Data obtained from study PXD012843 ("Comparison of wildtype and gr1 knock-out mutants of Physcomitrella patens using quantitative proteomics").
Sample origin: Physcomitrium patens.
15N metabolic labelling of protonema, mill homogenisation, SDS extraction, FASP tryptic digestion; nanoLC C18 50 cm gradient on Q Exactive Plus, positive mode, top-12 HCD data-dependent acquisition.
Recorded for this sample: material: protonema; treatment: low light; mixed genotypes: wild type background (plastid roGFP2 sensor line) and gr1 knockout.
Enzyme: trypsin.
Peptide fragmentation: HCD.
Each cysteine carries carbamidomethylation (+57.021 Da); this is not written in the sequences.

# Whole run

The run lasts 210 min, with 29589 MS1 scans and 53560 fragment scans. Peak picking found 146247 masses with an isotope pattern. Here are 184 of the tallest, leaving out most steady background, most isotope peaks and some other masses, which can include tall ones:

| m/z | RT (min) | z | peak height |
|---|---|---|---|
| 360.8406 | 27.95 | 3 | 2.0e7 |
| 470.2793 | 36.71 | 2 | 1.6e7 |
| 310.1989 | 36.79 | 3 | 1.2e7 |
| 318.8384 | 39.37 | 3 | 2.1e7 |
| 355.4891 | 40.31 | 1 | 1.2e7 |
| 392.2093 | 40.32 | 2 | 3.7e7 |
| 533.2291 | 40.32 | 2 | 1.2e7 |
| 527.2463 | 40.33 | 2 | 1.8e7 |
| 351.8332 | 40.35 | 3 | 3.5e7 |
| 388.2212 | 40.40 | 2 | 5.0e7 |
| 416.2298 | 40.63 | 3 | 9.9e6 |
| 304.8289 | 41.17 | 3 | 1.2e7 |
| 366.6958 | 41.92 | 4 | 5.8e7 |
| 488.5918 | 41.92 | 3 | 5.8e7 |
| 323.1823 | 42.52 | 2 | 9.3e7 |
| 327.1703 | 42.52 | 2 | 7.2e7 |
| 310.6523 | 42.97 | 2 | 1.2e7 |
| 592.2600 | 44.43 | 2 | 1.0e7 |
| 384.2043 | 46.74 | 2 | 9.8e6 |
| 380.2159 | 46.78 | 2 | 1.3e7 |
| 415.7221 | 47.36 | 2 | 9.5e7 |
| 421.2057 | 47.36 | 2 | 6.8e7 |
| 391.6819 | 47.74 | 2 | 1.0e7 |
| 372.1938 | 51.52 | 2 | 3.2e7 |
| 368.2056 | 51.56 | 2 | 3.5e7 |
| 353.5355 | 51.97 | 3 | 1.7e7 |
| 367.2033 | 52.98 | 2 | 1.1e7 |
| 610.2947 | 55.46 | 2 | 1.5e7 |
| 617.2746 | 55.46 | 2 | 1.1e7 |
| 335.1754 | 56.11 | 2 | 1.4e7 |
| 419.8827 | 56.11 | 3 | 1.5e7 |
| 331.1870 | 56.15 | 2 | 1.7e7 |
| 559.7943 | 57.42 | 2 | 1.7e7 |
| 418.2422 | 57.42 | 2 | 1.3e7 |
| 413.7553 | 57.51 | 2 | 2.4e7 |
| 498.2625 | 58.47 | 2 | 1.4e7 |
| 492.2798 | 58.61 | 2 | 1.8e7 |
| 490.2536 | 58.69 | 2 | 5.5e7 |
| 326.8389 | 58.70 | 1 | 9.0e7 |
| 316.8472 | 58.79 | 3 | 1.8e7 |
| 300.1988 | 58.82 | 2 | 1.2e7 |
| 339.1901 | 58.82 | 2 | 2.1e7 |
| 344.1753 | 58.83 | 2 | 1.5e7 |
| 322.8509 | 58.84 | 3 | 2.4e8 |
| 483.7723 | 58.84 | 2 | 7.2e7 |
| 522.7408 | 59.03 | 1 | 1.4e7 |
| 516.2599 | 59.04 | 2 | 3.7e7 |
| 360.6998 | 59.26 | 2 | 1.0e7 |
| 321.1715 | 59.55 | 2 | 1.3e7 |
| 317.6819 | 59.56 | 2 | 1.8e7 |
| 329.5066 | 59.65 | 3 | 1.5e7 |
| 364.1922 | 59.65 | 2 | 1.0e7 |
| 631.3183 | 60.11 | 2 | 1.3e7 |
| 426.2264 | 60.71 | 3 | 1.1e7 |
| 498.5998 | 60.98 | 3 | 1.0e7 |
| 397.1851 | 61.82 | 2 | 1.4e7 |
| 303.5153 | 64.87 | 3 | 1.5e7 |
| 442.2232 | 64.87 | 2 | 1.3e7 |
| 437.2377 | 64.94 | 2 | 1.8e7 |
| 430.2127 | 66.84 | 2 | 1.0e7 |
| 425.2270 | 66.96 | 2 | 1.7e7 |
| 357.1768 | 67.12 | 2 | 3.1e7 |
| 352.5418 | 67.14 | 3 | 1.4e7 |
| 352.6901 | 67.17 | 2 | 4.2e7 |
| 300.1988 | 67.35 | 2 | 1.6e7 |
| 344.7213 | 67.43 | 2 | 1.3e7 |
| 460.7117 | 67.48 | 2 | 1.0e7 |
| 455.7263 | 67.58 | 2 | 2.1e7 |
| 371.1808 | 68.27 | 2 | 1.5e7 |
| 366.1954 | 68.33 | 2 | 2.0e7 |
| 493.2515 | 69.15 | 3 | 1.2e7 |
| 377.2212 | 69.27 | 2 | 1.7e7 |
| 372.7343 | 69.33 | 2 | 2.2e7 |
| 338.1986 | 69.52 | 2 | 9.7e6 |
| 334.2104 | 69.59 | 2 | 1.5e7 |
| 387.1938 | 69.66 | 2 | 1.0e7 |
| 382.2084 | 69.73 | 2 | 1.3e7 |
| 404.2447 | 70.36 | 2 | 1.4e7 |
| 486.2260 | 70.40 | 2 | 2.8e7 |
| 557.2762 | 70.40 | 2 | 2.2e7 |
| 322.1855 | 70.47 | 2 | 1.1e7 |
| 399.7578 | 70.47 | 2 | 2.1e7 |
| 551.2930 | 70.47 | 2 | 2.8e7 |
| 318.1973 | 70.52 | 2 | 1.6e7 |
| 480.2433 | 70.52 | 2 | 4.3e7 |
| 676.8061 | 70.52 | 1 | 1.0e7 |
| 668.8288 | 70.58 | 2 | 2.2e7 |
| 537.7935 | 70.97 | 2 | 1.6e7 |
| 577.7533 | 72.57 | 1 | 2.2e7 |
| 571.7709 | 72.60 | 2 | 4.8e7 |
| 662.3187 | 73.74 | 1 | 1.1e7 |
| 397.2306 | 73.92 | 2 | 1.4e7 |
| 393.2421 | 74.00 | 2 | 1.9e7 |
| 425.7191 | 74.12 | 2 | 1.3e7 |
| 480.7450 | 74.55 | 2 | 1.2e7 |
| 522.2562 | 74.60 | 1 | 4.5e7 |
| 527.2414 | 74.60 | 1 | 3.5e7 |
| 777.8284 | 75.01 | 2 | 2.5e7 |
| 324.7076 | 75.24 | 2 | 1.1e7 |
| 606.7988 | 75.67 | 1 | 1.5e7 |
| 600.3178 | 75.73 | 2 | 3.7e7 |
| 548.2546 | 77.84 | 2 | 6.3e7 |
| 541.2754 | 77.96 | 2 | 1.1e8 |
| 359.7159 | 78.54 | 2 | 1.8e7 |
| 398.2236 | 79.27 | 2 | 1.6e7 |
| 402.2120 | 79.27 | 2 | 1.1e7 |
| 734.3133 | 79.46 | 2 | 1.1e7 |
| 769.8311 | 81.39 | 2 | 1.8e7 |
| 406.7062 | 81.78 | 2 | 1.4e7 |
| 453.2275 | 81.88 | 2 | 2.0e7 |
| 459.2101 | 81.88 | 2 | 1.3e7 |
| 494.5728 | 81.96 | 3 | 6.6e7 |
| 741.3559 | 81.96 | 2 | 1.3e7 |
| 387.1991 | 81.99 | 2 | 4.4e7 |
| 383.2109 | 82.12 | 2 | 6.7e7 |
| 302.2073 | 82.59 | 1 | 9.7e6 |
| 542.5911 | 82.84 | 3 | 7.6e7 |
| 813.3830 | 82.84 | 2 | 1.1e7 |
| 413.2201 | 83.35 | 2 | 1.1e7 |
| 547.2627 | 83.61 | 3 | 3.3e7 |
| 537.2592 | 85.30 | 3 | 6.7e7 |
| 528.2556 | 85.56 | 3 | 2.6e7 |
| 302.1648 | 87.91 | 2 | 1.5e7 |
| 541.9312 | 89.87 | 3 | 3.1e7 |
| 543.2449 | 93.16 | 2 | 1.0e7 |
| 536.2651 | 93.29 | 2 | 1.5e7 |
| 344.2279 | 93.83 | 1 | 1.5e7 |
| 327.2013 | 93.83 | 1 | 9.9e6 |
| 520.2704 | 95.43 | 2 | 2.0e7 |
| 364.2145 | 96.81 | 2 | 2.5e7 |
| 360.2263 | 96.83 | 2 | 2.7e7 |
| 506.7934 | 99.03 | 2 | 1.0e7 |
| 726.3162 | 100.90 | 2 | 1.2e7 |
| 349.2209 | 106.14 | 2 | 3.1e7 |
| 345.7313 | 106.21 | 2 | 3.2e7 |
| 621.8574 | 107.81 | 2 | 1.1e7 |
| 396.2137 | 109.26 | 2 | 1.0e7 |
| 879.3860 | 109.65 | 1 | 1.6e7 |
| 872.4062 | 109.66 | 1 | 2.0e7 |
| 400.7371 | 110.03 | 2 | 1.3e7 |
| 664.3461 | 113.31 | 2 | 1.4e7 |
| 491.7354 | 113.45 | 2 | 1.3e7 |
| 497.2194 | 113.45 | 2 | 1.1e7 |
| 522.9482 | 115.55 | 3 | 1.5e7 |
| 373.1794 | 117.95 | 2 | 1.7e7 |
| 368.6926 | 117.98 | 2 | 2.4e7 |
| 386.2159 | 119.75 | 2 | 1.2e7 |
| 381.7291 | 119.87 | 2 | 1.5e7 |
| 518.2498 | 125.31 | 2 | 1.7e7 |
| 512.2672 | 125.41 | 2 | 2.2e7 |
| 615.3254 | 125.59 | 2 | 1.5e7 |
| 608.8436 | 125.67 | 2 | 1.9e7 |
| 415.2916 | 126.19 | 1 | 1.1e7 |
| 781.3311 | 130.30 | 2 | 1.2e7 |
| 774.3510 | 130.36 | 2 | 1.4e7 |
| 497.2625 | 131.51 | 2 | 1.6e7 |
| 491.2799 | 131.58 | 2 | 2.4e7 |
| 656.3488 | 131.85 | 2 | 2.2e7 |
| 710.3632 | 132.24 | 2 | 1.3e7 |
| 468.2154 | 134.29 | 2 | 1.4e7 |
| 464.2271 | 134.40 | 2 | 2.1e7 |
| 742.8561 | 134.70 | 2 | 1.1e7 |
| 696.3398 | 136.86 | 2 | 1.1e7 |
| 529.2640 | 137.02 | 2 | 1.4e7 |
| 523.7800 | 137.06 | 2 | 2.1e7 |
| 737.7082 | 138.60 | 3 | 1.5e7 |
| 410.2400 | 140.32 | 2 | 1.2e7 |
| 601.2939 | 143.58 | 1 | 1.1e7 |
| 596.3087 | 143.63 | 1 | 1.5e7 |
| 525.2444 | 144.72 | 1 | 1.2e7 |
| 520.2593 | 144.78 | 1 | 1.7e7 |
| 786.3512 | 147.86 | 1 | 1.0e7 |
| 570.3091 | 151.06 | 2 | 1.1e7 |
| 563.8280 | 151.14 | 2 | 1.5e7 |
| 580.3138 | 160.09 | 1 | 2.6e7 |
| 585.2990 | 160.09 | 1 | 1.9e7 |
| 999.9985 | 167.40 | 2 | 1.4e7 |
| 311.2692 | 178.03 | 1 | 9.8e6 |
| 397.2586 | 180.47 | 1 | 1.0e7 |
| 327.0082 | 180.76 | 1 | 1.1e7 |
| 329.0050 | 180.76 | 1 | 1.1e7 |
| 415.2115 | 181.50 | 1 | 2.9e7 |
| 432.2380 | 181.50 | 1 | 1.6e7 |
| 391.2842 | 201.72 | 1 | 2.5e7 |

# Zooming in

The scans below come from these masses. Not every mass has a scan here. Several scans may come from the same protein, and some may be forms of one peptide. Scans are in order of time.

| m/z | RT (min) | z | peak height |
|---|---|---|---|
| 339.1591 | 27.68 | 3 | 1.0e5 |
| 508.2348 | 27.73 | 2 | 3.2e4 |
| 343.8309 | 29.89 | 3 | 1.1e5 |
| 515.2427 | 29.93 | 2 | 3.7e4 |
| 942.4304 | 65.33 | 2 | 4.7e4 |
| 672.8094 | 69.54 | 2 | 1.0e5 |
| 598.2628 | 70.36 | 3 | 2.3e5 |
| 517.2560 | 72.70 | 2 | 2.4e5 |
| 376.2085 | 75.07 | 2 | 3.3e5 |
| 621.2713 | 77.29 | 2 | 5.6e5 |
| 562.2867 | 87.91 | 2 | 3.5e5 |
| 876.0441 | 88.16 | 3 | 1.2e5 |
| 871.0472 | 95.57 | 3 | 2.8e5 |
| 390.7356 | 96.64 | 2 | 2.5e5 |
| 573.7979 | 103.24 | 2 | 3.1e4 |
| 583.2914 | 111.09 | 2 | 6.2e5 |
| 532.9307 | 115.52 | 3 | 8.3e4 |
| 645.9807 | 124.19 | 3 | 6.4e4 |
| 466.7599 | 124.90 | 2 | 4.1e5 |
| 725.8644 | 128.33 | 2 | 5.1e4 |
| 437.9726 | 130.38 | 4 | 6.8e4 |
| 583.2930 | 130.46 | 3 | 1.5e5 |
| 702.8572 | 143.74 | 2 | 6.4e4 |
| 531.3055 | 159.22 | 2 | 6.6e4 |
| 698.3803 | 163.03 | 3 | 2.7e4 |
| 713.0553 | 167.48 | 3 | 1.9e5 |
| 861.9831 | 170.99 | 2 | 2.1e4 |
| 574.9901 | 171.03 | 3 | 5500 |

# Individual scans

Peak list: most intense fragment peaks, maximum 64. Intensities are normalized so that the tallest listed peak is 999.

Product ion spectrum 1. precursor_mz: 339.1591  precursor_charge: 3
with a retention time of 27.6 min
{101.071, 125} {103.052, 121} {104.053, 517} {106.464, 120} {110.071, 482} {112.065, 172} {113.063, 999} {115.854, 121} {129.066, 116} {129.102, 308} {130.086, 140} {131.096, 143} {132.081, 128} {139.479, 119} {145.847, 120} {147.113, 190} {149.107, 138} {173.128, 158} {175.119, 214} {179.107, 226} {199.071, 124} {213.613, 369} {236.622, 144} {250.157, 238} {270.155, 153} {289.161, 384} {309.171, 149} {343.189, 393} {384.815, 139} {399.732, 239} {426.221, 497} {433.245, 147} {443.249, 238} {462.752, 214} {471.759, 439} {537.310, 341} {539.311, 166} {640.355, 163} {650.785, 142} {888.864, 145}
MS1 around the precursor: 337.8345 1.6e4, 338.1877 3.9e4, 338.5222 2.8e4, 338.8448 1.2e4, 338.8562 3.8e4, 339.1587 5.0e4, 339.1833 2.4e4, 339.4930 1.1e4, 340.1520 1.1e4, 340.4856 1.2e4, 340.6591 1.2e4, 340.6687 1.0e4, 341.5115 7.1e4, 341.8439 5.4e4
Labelled peaks: 175.12 (y1 +R), 289.16 (y2 +N), 426.22 (y3 +H), 213.61 (y3 2+), 539.31 (y4 +L), 270.16 (y4 2+), 640.36 (y5 +T), 104.05 (immonium M), 110.07 (immonium H)
Sequences that fit:
- MEDTLHNR [high]

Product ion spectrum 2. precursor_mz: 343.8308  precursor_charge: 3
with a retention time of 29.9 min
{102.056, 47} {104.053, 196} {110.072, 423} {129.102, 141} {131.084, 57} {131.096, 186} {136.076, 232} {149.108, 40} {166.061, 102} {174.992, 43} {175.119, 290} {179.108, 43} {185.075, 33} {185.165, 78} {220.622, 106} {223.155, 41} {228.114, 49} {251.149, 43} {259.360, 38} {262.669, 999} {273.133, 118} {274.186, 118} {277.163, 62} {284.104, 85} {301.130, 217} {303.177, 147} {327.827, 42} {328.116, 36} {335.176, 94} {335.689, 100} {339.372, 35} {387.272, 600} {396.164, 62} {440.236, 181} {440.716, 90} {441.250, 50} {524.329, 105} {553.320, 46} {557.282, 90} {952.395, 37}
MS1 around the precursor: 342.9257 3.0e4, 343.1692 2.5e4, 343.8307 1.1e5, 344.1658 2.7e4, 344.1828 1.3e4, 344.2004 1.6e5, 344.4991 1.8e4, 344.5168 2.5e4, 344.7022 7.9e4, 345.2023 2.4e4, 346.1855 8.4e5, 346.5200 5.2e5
Labelled peaks: 175.12 (y1 +R), 303.18 (y2 +Q), 440.24 (y3 +H), 220.62 (y3 2+), 553.32 (y4 +L), 277.16 (y4 2+), 440.72 (y7-H2O 2+), 102.06 (immonium E), 104.05 (immonium M), 110.07 (immonium H)
Sequences that fit:
- MEDTLHQR [fairly high]

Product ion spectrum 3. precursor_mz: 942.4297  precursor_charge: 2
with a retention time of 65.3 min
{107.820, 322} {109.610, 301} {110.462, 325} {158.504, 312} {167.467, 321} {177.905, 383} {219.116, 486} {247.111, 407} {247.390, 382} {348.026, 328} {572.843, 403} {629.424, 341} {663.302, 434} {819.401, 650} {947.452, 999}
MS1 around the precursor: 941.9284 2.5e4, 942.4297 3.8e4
Labelled peaks: 663.30 (y8), 819.40 (y10 +GV), 947.45 (y12 +GA), 247.11 (b2 +M(+15.99)V), 219.12 (a2)
Sequences that fit:
- M(+15.99)VGESTESVGAGVGGGSSGNK picked at isotope +1 [low]

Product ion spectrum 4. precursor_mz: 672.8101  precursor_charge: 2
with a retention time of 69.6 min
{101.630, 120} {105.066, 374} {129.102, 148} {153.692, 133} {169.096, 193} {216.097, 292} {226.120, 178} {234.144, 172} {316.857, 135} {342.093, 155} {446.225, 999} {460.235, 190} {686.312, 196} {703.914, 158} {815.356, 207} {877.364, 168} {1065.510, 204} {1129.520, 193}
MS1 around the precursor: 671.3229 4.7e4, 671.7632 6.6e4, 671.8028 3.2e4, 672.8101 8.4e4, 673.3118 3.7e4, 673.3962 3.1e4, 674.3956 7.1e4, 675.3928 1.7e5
Labelled peaks: 234.14 (y2 +SK), 686.31 (y6), 815.36 (y7 +E), 1129.52 (y10 +NSL), 216.10 (b2 +SQ), 129.10 (y1-H2O), 1065.51 (y10-CH4SO)
Sequences that fit:
- SQNSLEGM(+15.99)TFSK [fairly high]

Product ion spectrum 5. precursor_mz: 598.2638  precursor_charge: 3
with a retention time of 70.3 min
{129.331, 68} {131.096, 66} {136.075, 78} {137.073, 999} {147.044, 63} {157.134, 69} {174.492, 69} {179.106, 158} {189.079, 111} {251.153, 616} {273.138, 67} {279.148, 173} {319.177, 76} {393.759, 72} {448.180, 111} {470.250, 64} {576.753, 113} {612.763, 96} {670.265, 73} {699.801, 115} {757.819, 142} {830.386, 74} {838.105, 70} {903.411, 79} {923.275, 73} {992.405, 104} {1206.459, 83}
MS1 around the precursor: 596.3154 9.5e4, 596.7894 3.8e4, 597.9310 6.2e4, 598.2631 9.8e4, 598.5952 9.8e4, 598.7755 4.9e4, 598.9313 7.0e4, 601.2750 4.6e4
Labelled peaks: none made
Sequences that fit: no reliable match

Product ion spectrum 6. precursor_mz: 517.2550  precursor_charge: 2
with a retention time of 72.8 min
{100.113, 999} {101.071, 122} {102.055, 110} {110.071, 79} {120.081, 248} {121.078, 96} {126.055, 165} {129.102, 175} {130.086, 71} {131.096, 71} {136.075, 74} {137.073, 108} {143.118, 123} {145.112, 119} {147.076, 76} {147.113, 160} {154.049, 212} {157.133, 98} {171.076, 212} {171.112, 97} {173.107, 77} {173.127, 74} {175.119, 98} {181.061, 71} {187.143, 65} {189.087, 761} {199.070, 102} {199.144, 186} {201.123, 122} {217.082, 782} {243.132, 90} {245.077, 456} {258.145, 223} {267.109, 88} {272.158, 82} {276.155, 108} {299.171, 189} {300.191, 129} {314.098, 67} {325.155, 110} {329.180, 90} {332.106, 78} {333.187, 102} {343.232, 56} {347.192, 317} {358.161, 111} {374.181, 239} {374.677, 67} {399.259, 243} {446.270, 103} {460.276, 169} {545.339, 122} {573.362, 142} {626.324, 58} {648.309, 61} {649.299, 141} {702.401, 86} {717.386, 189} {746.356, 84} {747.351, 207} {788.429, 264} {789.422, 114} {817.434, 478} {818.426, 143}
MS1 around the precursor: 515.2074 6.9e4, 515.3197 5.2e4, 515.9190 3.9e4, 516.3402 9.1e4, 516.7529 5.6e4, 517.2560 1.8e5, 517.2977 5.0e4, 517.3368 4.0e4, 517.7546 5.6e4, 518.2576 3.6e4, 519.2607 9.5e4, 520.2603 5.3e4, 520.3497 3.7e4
Labelled peaks: 147.11 (y1 +K), 276.16 (y2 +E), 347.19 (y3 +A), 460.28 (y4 +I), 573.36 (y5 +L), 702.40 (y6 +E), 817.43 (y7 +D), 217.08 (b2 +SE), 332.11 (b3 +D), 129.10 (y1-H2O), 130.09 (y1-NH3), 258.15 (y2-H2O), 329.18 (y3-H2O), 199.07 (b2-H2O), 314.10 (b3-H2O), 189.09 (a2), 358.16 (internal DEL), 102.06 (immonium E)
Sequences that fit:
- SEDELIAEK [low]
- SEDELLAEK [low]
I/L variants: identical fragment masses.

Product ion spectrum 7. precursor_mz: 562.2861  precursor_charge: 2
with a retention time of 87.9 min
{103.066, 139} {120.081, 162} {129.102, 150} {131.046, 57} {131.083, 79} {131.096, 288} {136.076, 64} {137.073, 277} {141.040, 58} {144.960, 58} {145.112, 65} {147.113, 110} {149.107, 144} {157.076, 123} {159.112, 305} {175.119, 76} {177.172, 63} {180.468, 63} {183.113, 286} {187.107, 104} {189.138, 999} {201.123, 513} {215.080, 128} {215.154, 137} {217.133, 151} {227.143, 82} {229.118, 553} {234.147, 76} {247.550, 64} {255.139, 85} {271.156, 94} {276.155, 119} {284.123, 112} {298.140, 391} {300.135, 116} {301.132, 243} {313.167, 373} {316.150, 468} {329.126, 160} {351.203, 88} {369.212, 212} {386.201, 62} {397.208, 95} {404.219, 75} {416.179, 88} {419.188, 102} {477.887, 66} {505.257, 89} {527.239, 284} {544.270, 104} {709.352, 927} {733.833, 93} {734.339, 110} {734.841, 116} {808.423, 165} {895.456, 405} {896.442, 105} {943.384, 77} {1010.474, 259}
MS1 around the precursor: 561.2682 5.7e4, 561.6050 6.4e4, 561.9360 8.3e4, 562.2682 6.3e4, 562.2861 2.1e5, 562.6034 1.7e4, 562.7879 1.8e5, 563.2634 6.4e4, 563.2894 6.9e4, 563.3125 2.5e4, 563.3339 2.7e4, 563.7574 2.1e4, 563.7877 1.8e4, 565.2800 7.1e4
Labelled peaks: 147.11 (y1 +K), 276.16 (y2 +E), 404.22 (y3 +Q), 505.26 (y4 +T), 709.35 (y6 +FG), 808.42 (y7 +V), 895.46 (y8 +S), 1010.47 (y9 +D), 229.12 (b2 +LD), 316.15 (b3 +S), 129.10 (y1-H2O), 386.20 (y3-H2O), 298.14 (b3-H2O), 397.21 (b4-H2O), 544.27 (b5-H2O), 201.12 (a2), 159.11 (internal SV-CO), 187.11 (internal SV), 416.18 (internal GTQE), 120.08 (immonium F)
Sequences that fit:
- LDSVFGTQEK [high]

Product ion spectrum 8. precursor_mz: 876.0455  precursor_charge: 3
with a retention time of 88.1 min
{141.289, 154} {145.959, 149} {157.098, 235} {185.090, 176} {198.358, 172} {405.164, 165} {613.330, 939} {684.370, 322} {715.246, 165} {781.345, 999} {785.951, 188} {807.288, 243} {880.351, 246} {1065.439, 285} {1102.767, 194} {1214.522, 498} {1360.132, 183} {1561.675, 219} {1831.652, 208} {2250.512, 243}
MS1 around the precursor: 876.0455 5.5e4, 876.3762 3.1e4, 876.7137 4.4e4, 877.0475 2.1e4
Labelled peaks: 613.33 (y7), 684.37 (y8 +A), 1214.52 (y14), 1561.68 (y17 +PSY), 781.35 (y17 2+), 880.35 (b10), 1065.44 (b13 +GGA), 157.10 (internal PS-CO), 185.09 (internal PS)
Sequences that fit:
- M(+15.99)YQGGAGGAAGGAPSYGGDDDAAPSGAGPK [low]

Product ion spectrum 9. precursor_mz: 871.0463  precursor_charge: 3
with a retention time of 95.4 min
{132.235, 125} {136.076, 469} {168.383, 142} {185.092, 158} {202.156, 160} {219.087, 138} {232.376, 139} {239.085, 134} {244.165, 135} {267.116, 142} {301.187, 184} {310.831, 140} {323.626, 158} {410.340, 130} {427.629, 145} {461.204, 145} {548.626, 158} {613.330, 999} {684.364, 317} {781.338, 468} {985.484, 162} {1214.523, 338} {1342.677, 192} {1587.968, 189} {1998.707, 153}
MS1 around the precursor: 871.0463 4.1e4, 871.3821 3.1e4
Labelled peaks: 244.17 (y2 +PK), 301.19 (y3 +G), 613.33 (y7), 684.36 (y8 +A), 1214.52 (y14), 781.34 (y17 2+ +PSY), 267.12 (a2), 185.09 (internal PS), 136.08 (immonium Y)
Sequences that fit:
- MYQGGAGGAAGGAPSYGGDDDAAPSGAGPK picked at isotope +1 [low]

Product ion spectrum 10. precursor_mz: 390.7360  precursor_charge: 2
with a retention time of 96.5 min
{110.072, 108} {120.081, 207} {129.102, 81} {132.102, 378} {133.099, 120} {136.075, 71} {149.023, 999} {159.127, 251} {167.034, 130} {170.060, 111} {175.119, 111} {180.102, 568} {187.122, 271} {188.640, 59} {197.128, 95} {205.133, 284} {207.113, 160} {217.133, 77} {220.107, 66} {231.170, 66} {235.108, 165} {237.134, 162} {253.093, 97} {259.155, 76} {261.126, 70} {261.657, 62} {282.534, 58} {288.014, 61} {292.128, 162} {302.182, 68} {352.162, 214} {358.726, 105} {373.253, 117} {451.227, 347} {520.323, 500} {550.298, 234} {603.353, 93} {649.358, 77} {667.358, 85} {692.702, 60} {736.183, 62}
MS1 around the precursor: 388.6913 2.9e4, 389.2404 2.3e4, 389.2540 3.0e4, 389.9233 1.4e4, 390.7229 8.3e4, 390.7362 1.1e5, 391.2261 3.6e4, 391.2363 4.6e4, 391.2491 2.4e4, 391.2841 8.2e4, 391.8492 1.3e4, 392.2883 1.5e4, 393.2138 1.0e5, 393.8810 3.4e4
Labelled peaks: 132.10 (y1 +L), 231.17 (y2 +V), 237.13 (b2 +VH), 352.16 (b3 +D), 451.23 (b4 +V), 550.30 (b5 +V), 110.07 (immonium H)
Sequences that fit:
- VHDVVVL [high]

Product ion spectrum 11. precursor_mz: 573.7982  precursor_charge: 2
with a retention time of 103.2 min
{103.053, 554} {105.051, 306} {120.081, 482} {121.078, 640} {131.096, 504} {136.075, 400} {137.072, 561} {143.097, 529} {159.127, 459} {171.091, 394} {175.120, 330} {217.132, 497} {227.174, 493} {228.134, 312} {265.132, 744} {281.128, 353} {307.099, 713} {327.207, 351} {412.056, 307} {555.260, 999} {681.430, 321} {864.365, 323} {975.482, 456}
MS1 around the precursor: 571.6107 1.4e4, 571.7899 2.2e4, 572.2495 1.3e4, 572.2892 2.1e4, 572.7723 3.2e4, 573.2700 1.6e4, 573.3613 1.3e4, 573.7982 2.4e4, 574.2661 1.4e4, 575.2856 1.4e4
Labelled peaks: none made
Sequences that fit: no confident match

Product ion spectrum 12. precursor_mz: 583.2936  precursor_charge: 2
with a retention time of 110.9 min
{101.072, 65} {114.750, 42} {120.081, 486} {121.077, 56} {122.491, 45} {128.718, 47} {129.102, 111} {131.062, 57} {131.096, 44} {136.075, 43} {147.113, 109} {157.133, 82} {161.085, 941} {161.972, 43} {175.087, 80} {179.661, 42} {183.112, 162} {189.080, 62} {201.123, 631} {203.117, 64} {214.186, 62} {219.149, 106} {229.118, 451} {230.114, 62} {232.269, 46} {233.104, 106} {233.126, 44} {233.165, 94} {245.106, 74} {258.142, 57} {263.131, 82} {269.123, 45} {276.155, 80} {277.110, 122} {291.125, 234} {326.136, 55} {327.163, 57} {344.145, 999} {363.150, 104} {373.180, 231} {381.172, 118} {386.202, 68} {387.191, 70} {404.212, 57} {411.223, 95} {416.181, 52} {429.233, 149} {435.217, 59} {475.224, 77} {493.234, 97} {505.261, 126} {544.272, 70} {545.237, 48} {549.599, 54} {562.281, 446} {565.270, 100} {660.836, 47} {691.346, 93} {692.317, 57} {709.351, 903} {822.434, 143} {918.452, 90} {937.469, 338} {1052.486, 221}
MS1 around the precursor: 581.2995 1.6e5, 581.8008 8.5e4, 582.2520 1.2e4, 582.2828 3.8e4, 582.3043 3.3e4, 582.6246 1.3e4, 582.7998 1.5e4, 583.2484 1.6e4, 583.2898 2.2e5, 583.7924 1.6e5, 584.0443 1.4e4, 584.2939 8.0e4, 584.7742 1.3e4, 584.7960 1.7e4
Labelled peaks: 147.11 (y1 +K), 276.16 (y2 +E), 404.21 (y3 +Q), 505.26 (y4 +T), 562.28 (y5 +G), 709.35 (y6 +F), 822.43 (y7 +I), 937.47 (y8 +D), 1052.49 (y9 +D), 229.12 (b2 +LD), 344.15 (b3 +D), 129.10 (y1-H2O), 258.14 (y2-H2O), 386.20 (y3-H2O), 387.19 (y3-NH3), 544.27 (y5-H2O), 691.35 (y6-H2O), 326.14 (b3-H2O), 201.12 (a2), 230.11 (internal TQ), 101.07 (immonium Q), 120.08 (immonium F)
Sequences that fit:
- LDDIFGTQEK [high]

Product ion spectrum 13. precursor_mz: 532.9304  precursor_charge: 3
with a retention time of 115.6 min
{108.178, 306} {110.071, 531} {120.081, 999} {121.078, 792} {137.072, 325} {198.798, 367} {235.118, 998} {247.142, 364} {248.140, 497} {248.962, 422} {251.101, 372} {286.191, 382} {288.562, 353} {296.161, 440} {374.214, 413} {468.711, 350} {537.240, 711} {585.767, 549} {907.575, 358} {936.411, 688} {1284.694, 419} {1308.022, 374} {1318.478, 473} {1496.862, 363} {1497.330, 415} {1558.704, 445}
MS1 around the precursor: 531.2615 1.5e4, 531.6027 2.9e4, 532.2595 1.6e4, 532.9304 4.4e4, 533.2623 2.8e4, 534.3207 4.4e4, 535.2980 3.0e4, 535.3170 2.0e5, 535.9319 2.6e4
Labelled peaks: 374.21 (y4), 936.41 (y10), 468.71 (y10 2+), 537.24 (y11 2+ +H), 585.77 (y12 2+ +P), 296.16 (b3-H2O), 110.07 (immonium H), 120.08 (immonium F)
Sequences that fit:
- EALLPHFGAGDDAGAR [fairly high]

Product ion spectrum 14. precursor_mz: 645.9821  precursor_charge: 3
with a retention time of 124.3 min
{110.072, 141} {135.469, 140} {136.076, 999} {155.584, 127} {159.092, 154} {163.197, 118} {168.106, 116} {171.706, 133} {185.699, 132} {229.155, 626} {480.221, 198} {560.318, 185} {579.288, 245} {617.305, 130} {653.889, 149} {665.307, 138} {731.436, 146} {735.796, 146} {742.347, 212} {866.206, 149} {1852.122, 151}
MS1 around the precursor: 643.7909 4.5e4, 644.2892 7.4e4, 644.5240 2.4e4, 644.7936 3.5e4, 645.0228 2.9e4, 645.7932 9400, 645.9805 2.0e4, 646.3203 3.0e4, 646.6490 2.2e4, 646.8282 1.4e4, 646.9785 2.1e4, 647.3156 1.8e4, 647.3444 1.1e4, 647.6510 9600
Labelled peaks: 560.32 (y4), 480.22 (b4), 579.29 (b5 +V), 742.35 (b6 +Y), 110.07 (immonium H), 136.08 (immonium Y), 159.09 (immonium W)
Sequences that fit:
- HVNEVYYADDGIWVQK [fairly high]

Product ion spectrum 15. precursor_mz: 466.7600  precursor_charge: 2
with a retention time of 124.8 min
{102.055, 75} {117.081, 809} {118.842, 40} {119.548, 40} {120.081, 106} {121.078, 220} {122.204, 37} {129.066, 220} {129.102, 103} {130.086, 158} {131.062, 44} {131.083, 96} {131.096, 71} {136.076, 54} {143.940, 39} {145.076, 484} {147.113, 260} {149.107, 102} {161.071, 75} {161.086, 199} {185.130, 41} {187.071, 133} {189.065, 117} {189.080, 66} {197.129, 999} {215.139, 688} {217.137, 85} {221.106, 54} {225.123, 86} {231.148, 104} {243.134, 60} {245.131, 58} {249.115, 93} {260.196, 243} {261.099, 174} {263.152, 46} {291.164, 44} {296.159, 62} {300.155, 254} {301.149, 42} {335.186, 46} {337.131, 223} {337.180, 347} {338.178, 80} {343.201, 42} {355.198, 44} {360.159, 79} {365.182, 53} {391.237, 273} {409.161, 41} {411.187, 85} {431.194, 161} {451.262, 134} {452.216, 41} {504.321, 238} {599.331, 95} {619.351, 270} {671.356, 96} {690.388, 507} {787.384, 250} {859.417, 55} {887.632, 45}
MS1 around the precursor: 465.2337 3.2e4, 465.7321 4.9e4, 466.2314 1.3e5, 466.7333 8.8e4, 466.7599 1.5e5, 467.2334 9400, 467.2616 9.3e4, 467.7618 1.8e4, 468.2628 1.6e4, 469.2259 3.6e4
Labelled peaks: 147.11 (y1 +K), 260.20 (y2 +L), 391.24 (y3 +M), 504.32 (y4 +I), 619.35 (y5 +D), 690.39 (y6 +A), 243.13 (b2 +EI), 129.10 (y1-H2O), 130.09 (y1-NH3), 337.18 (y6-NH3 2+), 225.12 (b2-H2O), 296.16 (b3-H2O), 411.19 (b4-H2O), 102.06 (a1), 215.14 (a2), 300.16 (internal IAD), 360.16 (internal DIM), 431.19 (internal ADIM)
Sequences that fit:
- EIADIMLK [high]

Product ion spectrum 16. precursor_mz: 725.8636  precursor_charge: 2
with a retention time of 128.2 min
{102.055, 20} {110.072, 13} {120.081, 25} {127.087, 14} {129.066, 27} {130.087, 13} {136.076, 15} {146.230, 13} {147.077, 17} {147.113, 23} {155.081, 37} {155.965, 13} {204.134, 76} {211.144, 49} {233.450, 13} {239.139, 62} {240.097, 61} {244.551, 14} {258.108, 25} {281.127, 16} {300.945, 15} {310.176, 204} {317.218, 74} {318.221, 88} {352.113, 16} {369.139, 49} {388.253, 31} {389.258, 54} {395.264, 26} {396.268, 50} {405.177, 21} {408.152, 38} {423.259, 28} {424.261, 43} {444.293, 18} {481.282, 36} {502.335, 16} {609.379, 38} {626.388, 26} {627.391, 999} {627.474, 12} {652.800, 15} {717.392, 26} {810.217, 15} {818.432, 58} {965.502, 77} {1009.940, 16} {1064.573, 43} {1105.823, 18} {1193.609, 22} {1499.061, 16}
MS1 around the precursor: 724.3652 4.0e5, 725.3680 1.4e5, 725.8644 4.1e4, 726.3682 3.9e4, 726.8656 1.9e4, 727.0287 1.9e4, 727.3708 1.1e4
Labelled peaks: 444.29 (y4), 717.39 (y7 +SAD), 818.43 (y8 +T), 965.50 (y9 +F), 1064.57 (y10 +V), 1193.61 (y11 +E), 258.11 (b2 +EQ), 240.10 (b2-H2O), 369.14 (b3-H2O), 102.06 (a1), 120.08 (immonium F)
Sequences that fit:
- EQEVFTSADLGVR [high]

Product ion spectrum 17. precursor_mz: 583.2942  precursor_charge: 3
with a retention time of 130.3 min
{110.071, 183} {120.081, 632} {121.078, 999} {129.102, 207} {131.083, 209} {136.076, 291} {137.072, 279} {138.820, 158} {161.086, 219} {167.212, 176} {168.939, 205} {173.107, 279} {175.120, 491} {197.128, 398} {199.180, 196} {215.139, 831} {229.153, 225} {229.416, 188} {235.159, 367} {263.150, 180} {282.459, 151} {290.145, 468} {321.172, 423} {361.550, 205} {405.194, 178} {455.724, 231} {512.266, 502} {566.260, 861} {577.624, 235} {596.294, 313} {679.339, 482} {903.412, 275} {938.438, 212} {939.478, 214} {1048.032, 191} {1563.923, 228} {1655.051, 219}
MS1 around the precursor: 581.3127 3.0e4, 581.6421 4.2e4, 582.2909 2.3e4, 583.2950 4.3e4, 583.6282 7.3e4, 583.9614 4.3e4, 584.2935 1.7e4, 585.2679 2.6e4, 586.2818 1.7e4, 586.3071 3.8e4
Labelled peaks: 175.12 (y1 +R), 290.15 (y2 +D), 566.26 (y4 +FE), 679.34 (y5 +I), 939.48 (y7 +FL), 596.29 (y9 2+ +HD), 405.19 (b7 2+), 938.44 (b8-H2O), 215.14 (a2), 577.62 (parent-NH3 3+), 110.07 (immonium H), 120.08 (immonium F)
Sequences that fit:
- EIADKHDFLIFEDR [fairly high]

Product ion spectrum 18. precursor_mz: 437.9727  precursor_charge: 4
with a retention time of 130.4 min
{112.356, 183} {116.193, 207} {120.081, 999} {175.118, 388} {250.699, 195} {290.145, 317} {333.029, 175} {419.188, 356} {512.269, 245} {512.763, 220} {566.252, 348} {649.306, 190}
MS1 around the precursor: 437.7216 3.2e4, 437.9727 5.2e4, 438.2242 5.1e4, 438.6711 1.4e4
Labelled peaks: 175.12 (y1 +R), 290.15 (y2 +D), 419.19 (y3 +E), 566.25 (y4 +F), 120.08 (immonium F)
Sequences that fit:
- EIADKHDFLIFEDR picked at isotope +1 [fairly high]

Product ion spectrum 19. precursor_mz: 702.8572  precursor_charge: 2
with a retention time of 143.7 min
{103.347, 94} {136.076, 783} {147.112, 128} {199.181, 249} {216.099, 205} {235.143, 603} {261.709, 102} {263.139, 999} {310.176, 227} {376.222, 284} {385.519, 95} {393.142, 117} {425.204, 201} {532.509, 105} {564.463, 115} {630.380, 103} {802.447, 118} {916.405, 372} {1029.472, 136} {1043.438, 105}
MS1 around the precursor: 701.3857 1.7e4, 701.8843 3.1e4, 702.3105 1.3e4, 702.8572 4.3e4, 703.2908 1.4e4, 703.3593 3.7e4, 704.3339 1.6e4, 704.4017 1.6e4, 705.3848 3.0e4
Labelled peaks: 147.11 (y1 +K), 310.18 (y2 +Y), 425.20 (y3 +D), 916.41 (y8), 263.14 (b2 +VY), 376.22 (b3 +L), 235.14 (a2), 393.14 (internal GGYD), 136.08 (immonium Y)
Sequences that fit:
- VYLIGGYDVDYK [high]

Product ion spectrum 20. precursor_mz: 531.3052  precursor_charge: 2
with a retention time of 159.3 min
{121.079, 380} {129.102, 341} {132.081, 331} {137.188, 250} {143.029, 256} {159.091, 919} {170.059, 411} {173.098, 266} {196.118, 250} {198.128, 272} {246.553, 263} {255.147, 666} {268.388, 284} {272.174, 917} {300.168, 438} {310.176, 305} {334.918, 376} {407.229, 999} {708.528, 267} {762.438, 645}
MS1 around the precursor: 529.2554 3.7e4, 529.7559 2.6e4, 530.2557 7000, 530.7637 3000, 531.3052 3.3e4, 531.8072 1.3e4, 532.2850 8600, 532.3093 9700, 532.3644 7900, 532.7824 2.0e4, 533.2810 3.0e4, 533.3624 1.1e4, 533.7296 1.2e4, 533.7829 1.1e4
Labelled peaks: 310.18 (y2 +YK), 407.23 (y3 +P), 762.44 (y6 +IEL), 300.17 (b2 +WL), 129.10 (y1-H2O), 272.17 (a2), 159.09 (immonium W)
Sequences that fit:
- WLIELPYK [medium]

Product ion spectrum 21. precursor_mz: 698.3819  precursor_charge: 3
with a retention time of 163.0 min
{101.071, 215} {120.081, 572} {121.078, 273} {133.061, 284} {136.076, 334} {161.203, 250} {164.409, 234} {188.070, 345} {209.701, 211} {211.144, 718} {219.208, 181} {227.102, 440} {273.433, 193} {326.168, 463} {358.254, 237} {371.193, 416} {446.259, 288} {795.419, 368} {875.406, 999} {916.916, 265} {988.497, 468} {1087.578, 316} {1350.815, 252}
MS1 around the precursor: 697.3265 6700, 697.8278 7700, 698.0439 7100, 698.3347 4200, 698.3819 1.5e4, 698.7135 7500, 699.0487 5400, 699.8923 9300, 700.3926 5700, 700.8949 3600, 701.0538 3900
Labelled peaks: 446.26 (y4), 875.41 (y9), 988.50 (y10 +L), 1087.58 (y11 +V), 371.19 (b3 +IEQ), 795.42 (b7), 326.17 (internal VPE), 101.07 (immonium Q)
Sequences that fit:
- IEQVPEVPLVLGDGAEGIEK picked at isotope +1 [fairly high]

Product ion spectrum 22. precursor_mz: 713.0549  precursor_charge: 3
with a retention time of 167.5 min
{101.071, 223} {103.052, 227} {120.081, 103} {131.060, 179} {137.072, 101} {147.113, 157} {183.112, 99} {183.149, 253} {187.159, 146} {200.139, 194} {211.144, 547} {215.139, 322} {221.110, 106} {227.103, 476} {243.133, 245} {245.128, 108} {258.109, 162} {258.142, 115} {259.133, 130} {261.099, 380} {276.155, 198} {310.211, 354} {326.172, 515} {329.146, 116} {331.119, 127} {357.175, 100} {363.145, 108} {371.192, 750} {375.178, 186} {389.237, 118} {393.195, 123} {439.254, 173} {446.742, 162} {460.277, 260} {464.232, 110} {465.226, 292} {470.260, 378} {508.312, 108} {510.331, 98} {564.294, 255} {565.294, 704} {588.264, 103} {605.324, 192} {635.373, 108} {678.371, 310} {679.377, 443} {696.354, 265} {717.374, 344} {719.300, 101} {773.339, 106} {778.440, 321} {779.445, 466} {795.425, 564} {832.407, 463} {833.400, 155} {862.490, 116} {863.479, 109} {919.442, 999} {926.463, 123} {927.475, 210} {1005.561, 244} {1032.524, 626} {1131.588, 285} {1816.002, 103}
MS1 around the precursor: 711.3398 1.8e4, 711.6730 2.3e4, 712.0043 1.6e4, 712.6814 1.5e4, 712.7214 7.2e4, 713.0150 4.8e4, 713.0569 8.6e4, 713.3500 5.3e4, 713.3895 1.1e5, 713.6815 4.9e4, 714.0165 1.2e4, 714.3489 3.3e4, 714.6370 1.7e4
Labelled peaks: 147.11 (y1 +K), 276.16 (y2 +E), 389.24 (y3 +I), 460.28 (y4 +A), 717.37 (y7 +GAE), 832.41 (y8 +D), 919.44 (y9 +S), 1032.52 (y10 +L), 1131.59 (y11 +V), 243.13 (b2 +IE), 371.19 (b3 +Q), 470.26 (b4 +V), 696.35 (b6 +PE), 795.43 (b7 +V), 1005.56 (b9 +PL), 258.14 (y2-H2O), 259.13 (y2-NH3), 215.14 (a2), 258.11 (internal GAE), 310.21 (internal VPL), 326.17 (internal VPE), 329.15 (internal GAEA), 357.18 (internal EQV), 439.25 (internal EVPL), 510.33 (internal PLVLS), 635.37 (internal PEVPLV), 101.07 (immonium Q)
Sequences that fit:
- IEQVPEVPLVLSDGAEAIEK picked at isotope +1 [high]

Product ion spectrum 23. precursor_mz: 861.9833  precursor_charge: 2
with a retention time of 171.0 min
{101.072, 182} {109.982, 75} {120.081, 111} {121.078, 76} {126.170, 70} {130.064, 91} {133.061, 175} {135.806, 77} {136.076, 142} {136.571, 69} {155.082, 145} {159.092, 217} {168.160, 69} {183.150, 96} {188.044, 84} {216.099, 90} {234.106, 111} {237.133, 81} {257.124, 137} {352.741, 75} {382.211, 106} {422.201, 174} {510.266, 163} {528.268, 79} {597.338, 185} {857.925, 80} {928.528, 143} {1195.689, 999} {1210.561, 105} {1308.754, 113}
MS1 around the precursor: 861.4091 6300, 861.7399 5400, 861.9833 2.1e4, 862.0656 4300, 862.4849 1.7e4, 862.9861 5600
Labelled peaks: 597.34 (y5), 928.53 (y8 +FLA), 1195.69 (y11 +PAV), 1308.75 (y12 +L), 257.12 (b3 +GAQ), 528.27 (b6 +ASL), 510.27 (b6-H2O), 101.07 (a2), 120.08 (immonium F)
Sequences that fit:
- GAQASLPAVFLAPIRPD [fairly high]

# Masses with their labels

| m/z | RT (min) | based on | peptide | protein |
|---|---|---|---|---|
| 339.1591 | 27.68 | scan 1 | MEDTLHNR | Clp R domain-containing protein (A0A2K1J932) |
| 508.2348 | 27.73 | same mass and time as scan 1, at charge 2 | MEDTLHNR | Clp R domain-containing protein (A0A2K1J932) |
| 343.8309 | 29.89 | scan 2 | MEDTLHQR | a variant or close relative of Clp R domain-containing protein (A0A2K1J932) |
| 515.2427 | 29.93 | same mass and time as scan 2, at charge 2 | MEDTLHQR | a variant or close relative of Clp R domain-containing protein (A0A2K1J932) |
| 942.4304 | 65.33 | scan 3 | M(+15.99)VGESTESVGAGVGGGSSGNK picked at isotope +1 (uncertain) | a variant or close relative of Clp R domain-containing protein (A0A2K1J932), if the peptide is right |
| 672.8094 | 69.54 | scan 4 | SQNSLEGM(+15.99)TFSK | Cysteine proteinase inhibitor (A0A2K1JEF1) |
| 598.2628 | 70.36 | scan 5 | not assigned | - |
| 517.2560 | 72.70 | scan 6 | SEDELIAEK (I or L uncertain) | malate dehydrogenase (NADP(+)) (A0A2K1KZU0) |
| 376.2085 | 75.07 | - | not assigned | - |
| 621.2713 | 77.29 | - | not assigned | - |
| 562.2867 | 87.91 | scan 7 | LDSVFGTQEK | a variant or close relative of Large ribosomal subunit protein uL4 C-terminal domain-containing protein (A9RI50) |
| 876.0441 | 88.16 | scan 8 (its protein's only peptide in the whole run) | M(+15.99)YQGGAGGAAGGAPSYGGDDDAAPSGAGPK (uncertain) | Uncharacterized protein (A9TWR9), if the peptide is right (rests on one peptide) |
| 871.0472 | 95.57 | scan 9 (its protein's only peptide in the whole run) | MYQGGAGGAAGGAPSYGGDDDAAPSGAGPK picked at isotope +1 (uncertain) | Uncharacterized protein (A9TWR9), if the peptide is right (rests on one peptide) |
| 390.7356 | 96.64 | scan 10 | VHDVVVL | Uridine 5'-monophosphate synthase (A9RSH8) |
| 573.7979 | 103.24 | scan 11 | not assigned | - |
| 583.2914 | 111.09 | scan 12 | LDDIFGTQEK | Large ribosomal subunit protein uL4 C-terminal domain-containing protein (A9RI50) |
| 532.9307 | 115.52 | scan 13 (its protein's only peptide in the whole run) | EALLPHFGAGDDAGAR | Alpha/beta hydrolase fold-5 domain-containing protein (A0A2K1J208) (rests on one peptide) |
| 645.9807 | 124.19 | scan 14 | HVNEVYYADDGIWVQK | Attractin/MKLN-like beta-propeller domain-containing protein (A0A2K1J9Z1) |
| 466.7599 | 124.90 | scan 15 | EIADIMLK | Clp R domain-containing protein (A0A2K1J932) |
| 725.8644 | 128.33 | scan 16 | EQEVFTSADLGVR | Cysteine proteinase inhibitor (A0A2K1JEF1) |
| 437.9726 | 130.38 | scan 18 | EIADKHDFLIFEDR picked at isotope +1 | Uridine 5'-monophosphate synthase (A9RSH8) |
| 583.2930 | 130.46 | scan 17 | EIADKHDFLIFEDR | Uridine 5'-monophosphate synthase (A9RSH8) |
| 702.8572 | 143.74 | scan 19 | VYLIGGYDVDYK | Attractin/MKLN-like beta-propeller domain-containing protein (A0A2K1J9Z1) |
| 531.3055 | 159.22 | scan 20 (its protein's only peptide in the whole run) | WLIELPYK (uncertain) | T6SS Phospholipase effector Tle1-like catalytic domain-containing protein (A9S7U6), if the peptide is right (rests on one peptide) |
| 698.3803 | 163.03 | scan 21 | IEQVPEVPLVLGDGAEGIEK picked at isotope +1 | a variant or close relative of Large ribosomal subunit protein uL4 C-terminal domain-containing protein (A9RI50) |
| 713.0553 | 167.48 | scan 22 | IEQVPEVPLVLSDGAEAIEK picked at isotope +1 | Large ribosomal subunit protein uL4 C-terminal domain-containing protein (A9RI50) |
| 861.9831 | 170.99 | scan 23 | GAQASLPAVFLAPIRPD | a variant or close relative of Large ribosomal subunit protein uL4 C-terminal domain-containing protein (A9RI50) |
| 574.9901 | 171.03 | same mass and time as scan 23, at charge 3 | GAQASLPAVFLAPIRPD | a variant or close relative of Large ribosomal subunit protein uL4 C-terminal domain-containing protein (A9RI50) |

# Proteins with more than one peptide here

- Scans 1, 2 and 15: 3 peptides of Clp R domain-containing protein (LOC112293422, A0A2K1J932) or of its close relatives. Scan 3 may belong here too.
- Scans 4 and 16: 2 peptides of Cysteine proteinase inhibitor (LOC112292851, A0A2K1JEF1). These scans cover residues 32-43 and 94-106 of its 209 residues.
- Scans 7, 12, 21, 22 and 23: 5 peptides of Large ribosomal subunit protein uL4 C-terminal domain-containing protein (LOC112275957, A9RI50) or of its close relatives.
- Scans 10, 17 and 18: 2 peptides of Uridine 5'-monophosphate synthase (LOC112280381, A9RSH8). These scans cover residues 142-148 and 293-306 of its 476 residues.
- Scans 14 and 19: 2 peptides of Attractin/MKLN-like beta-propeller domain-containing protein (LOC112293527, A0A2K1J9Z1). These scans cover residues 218-229 and 339-354 of its 425 residues.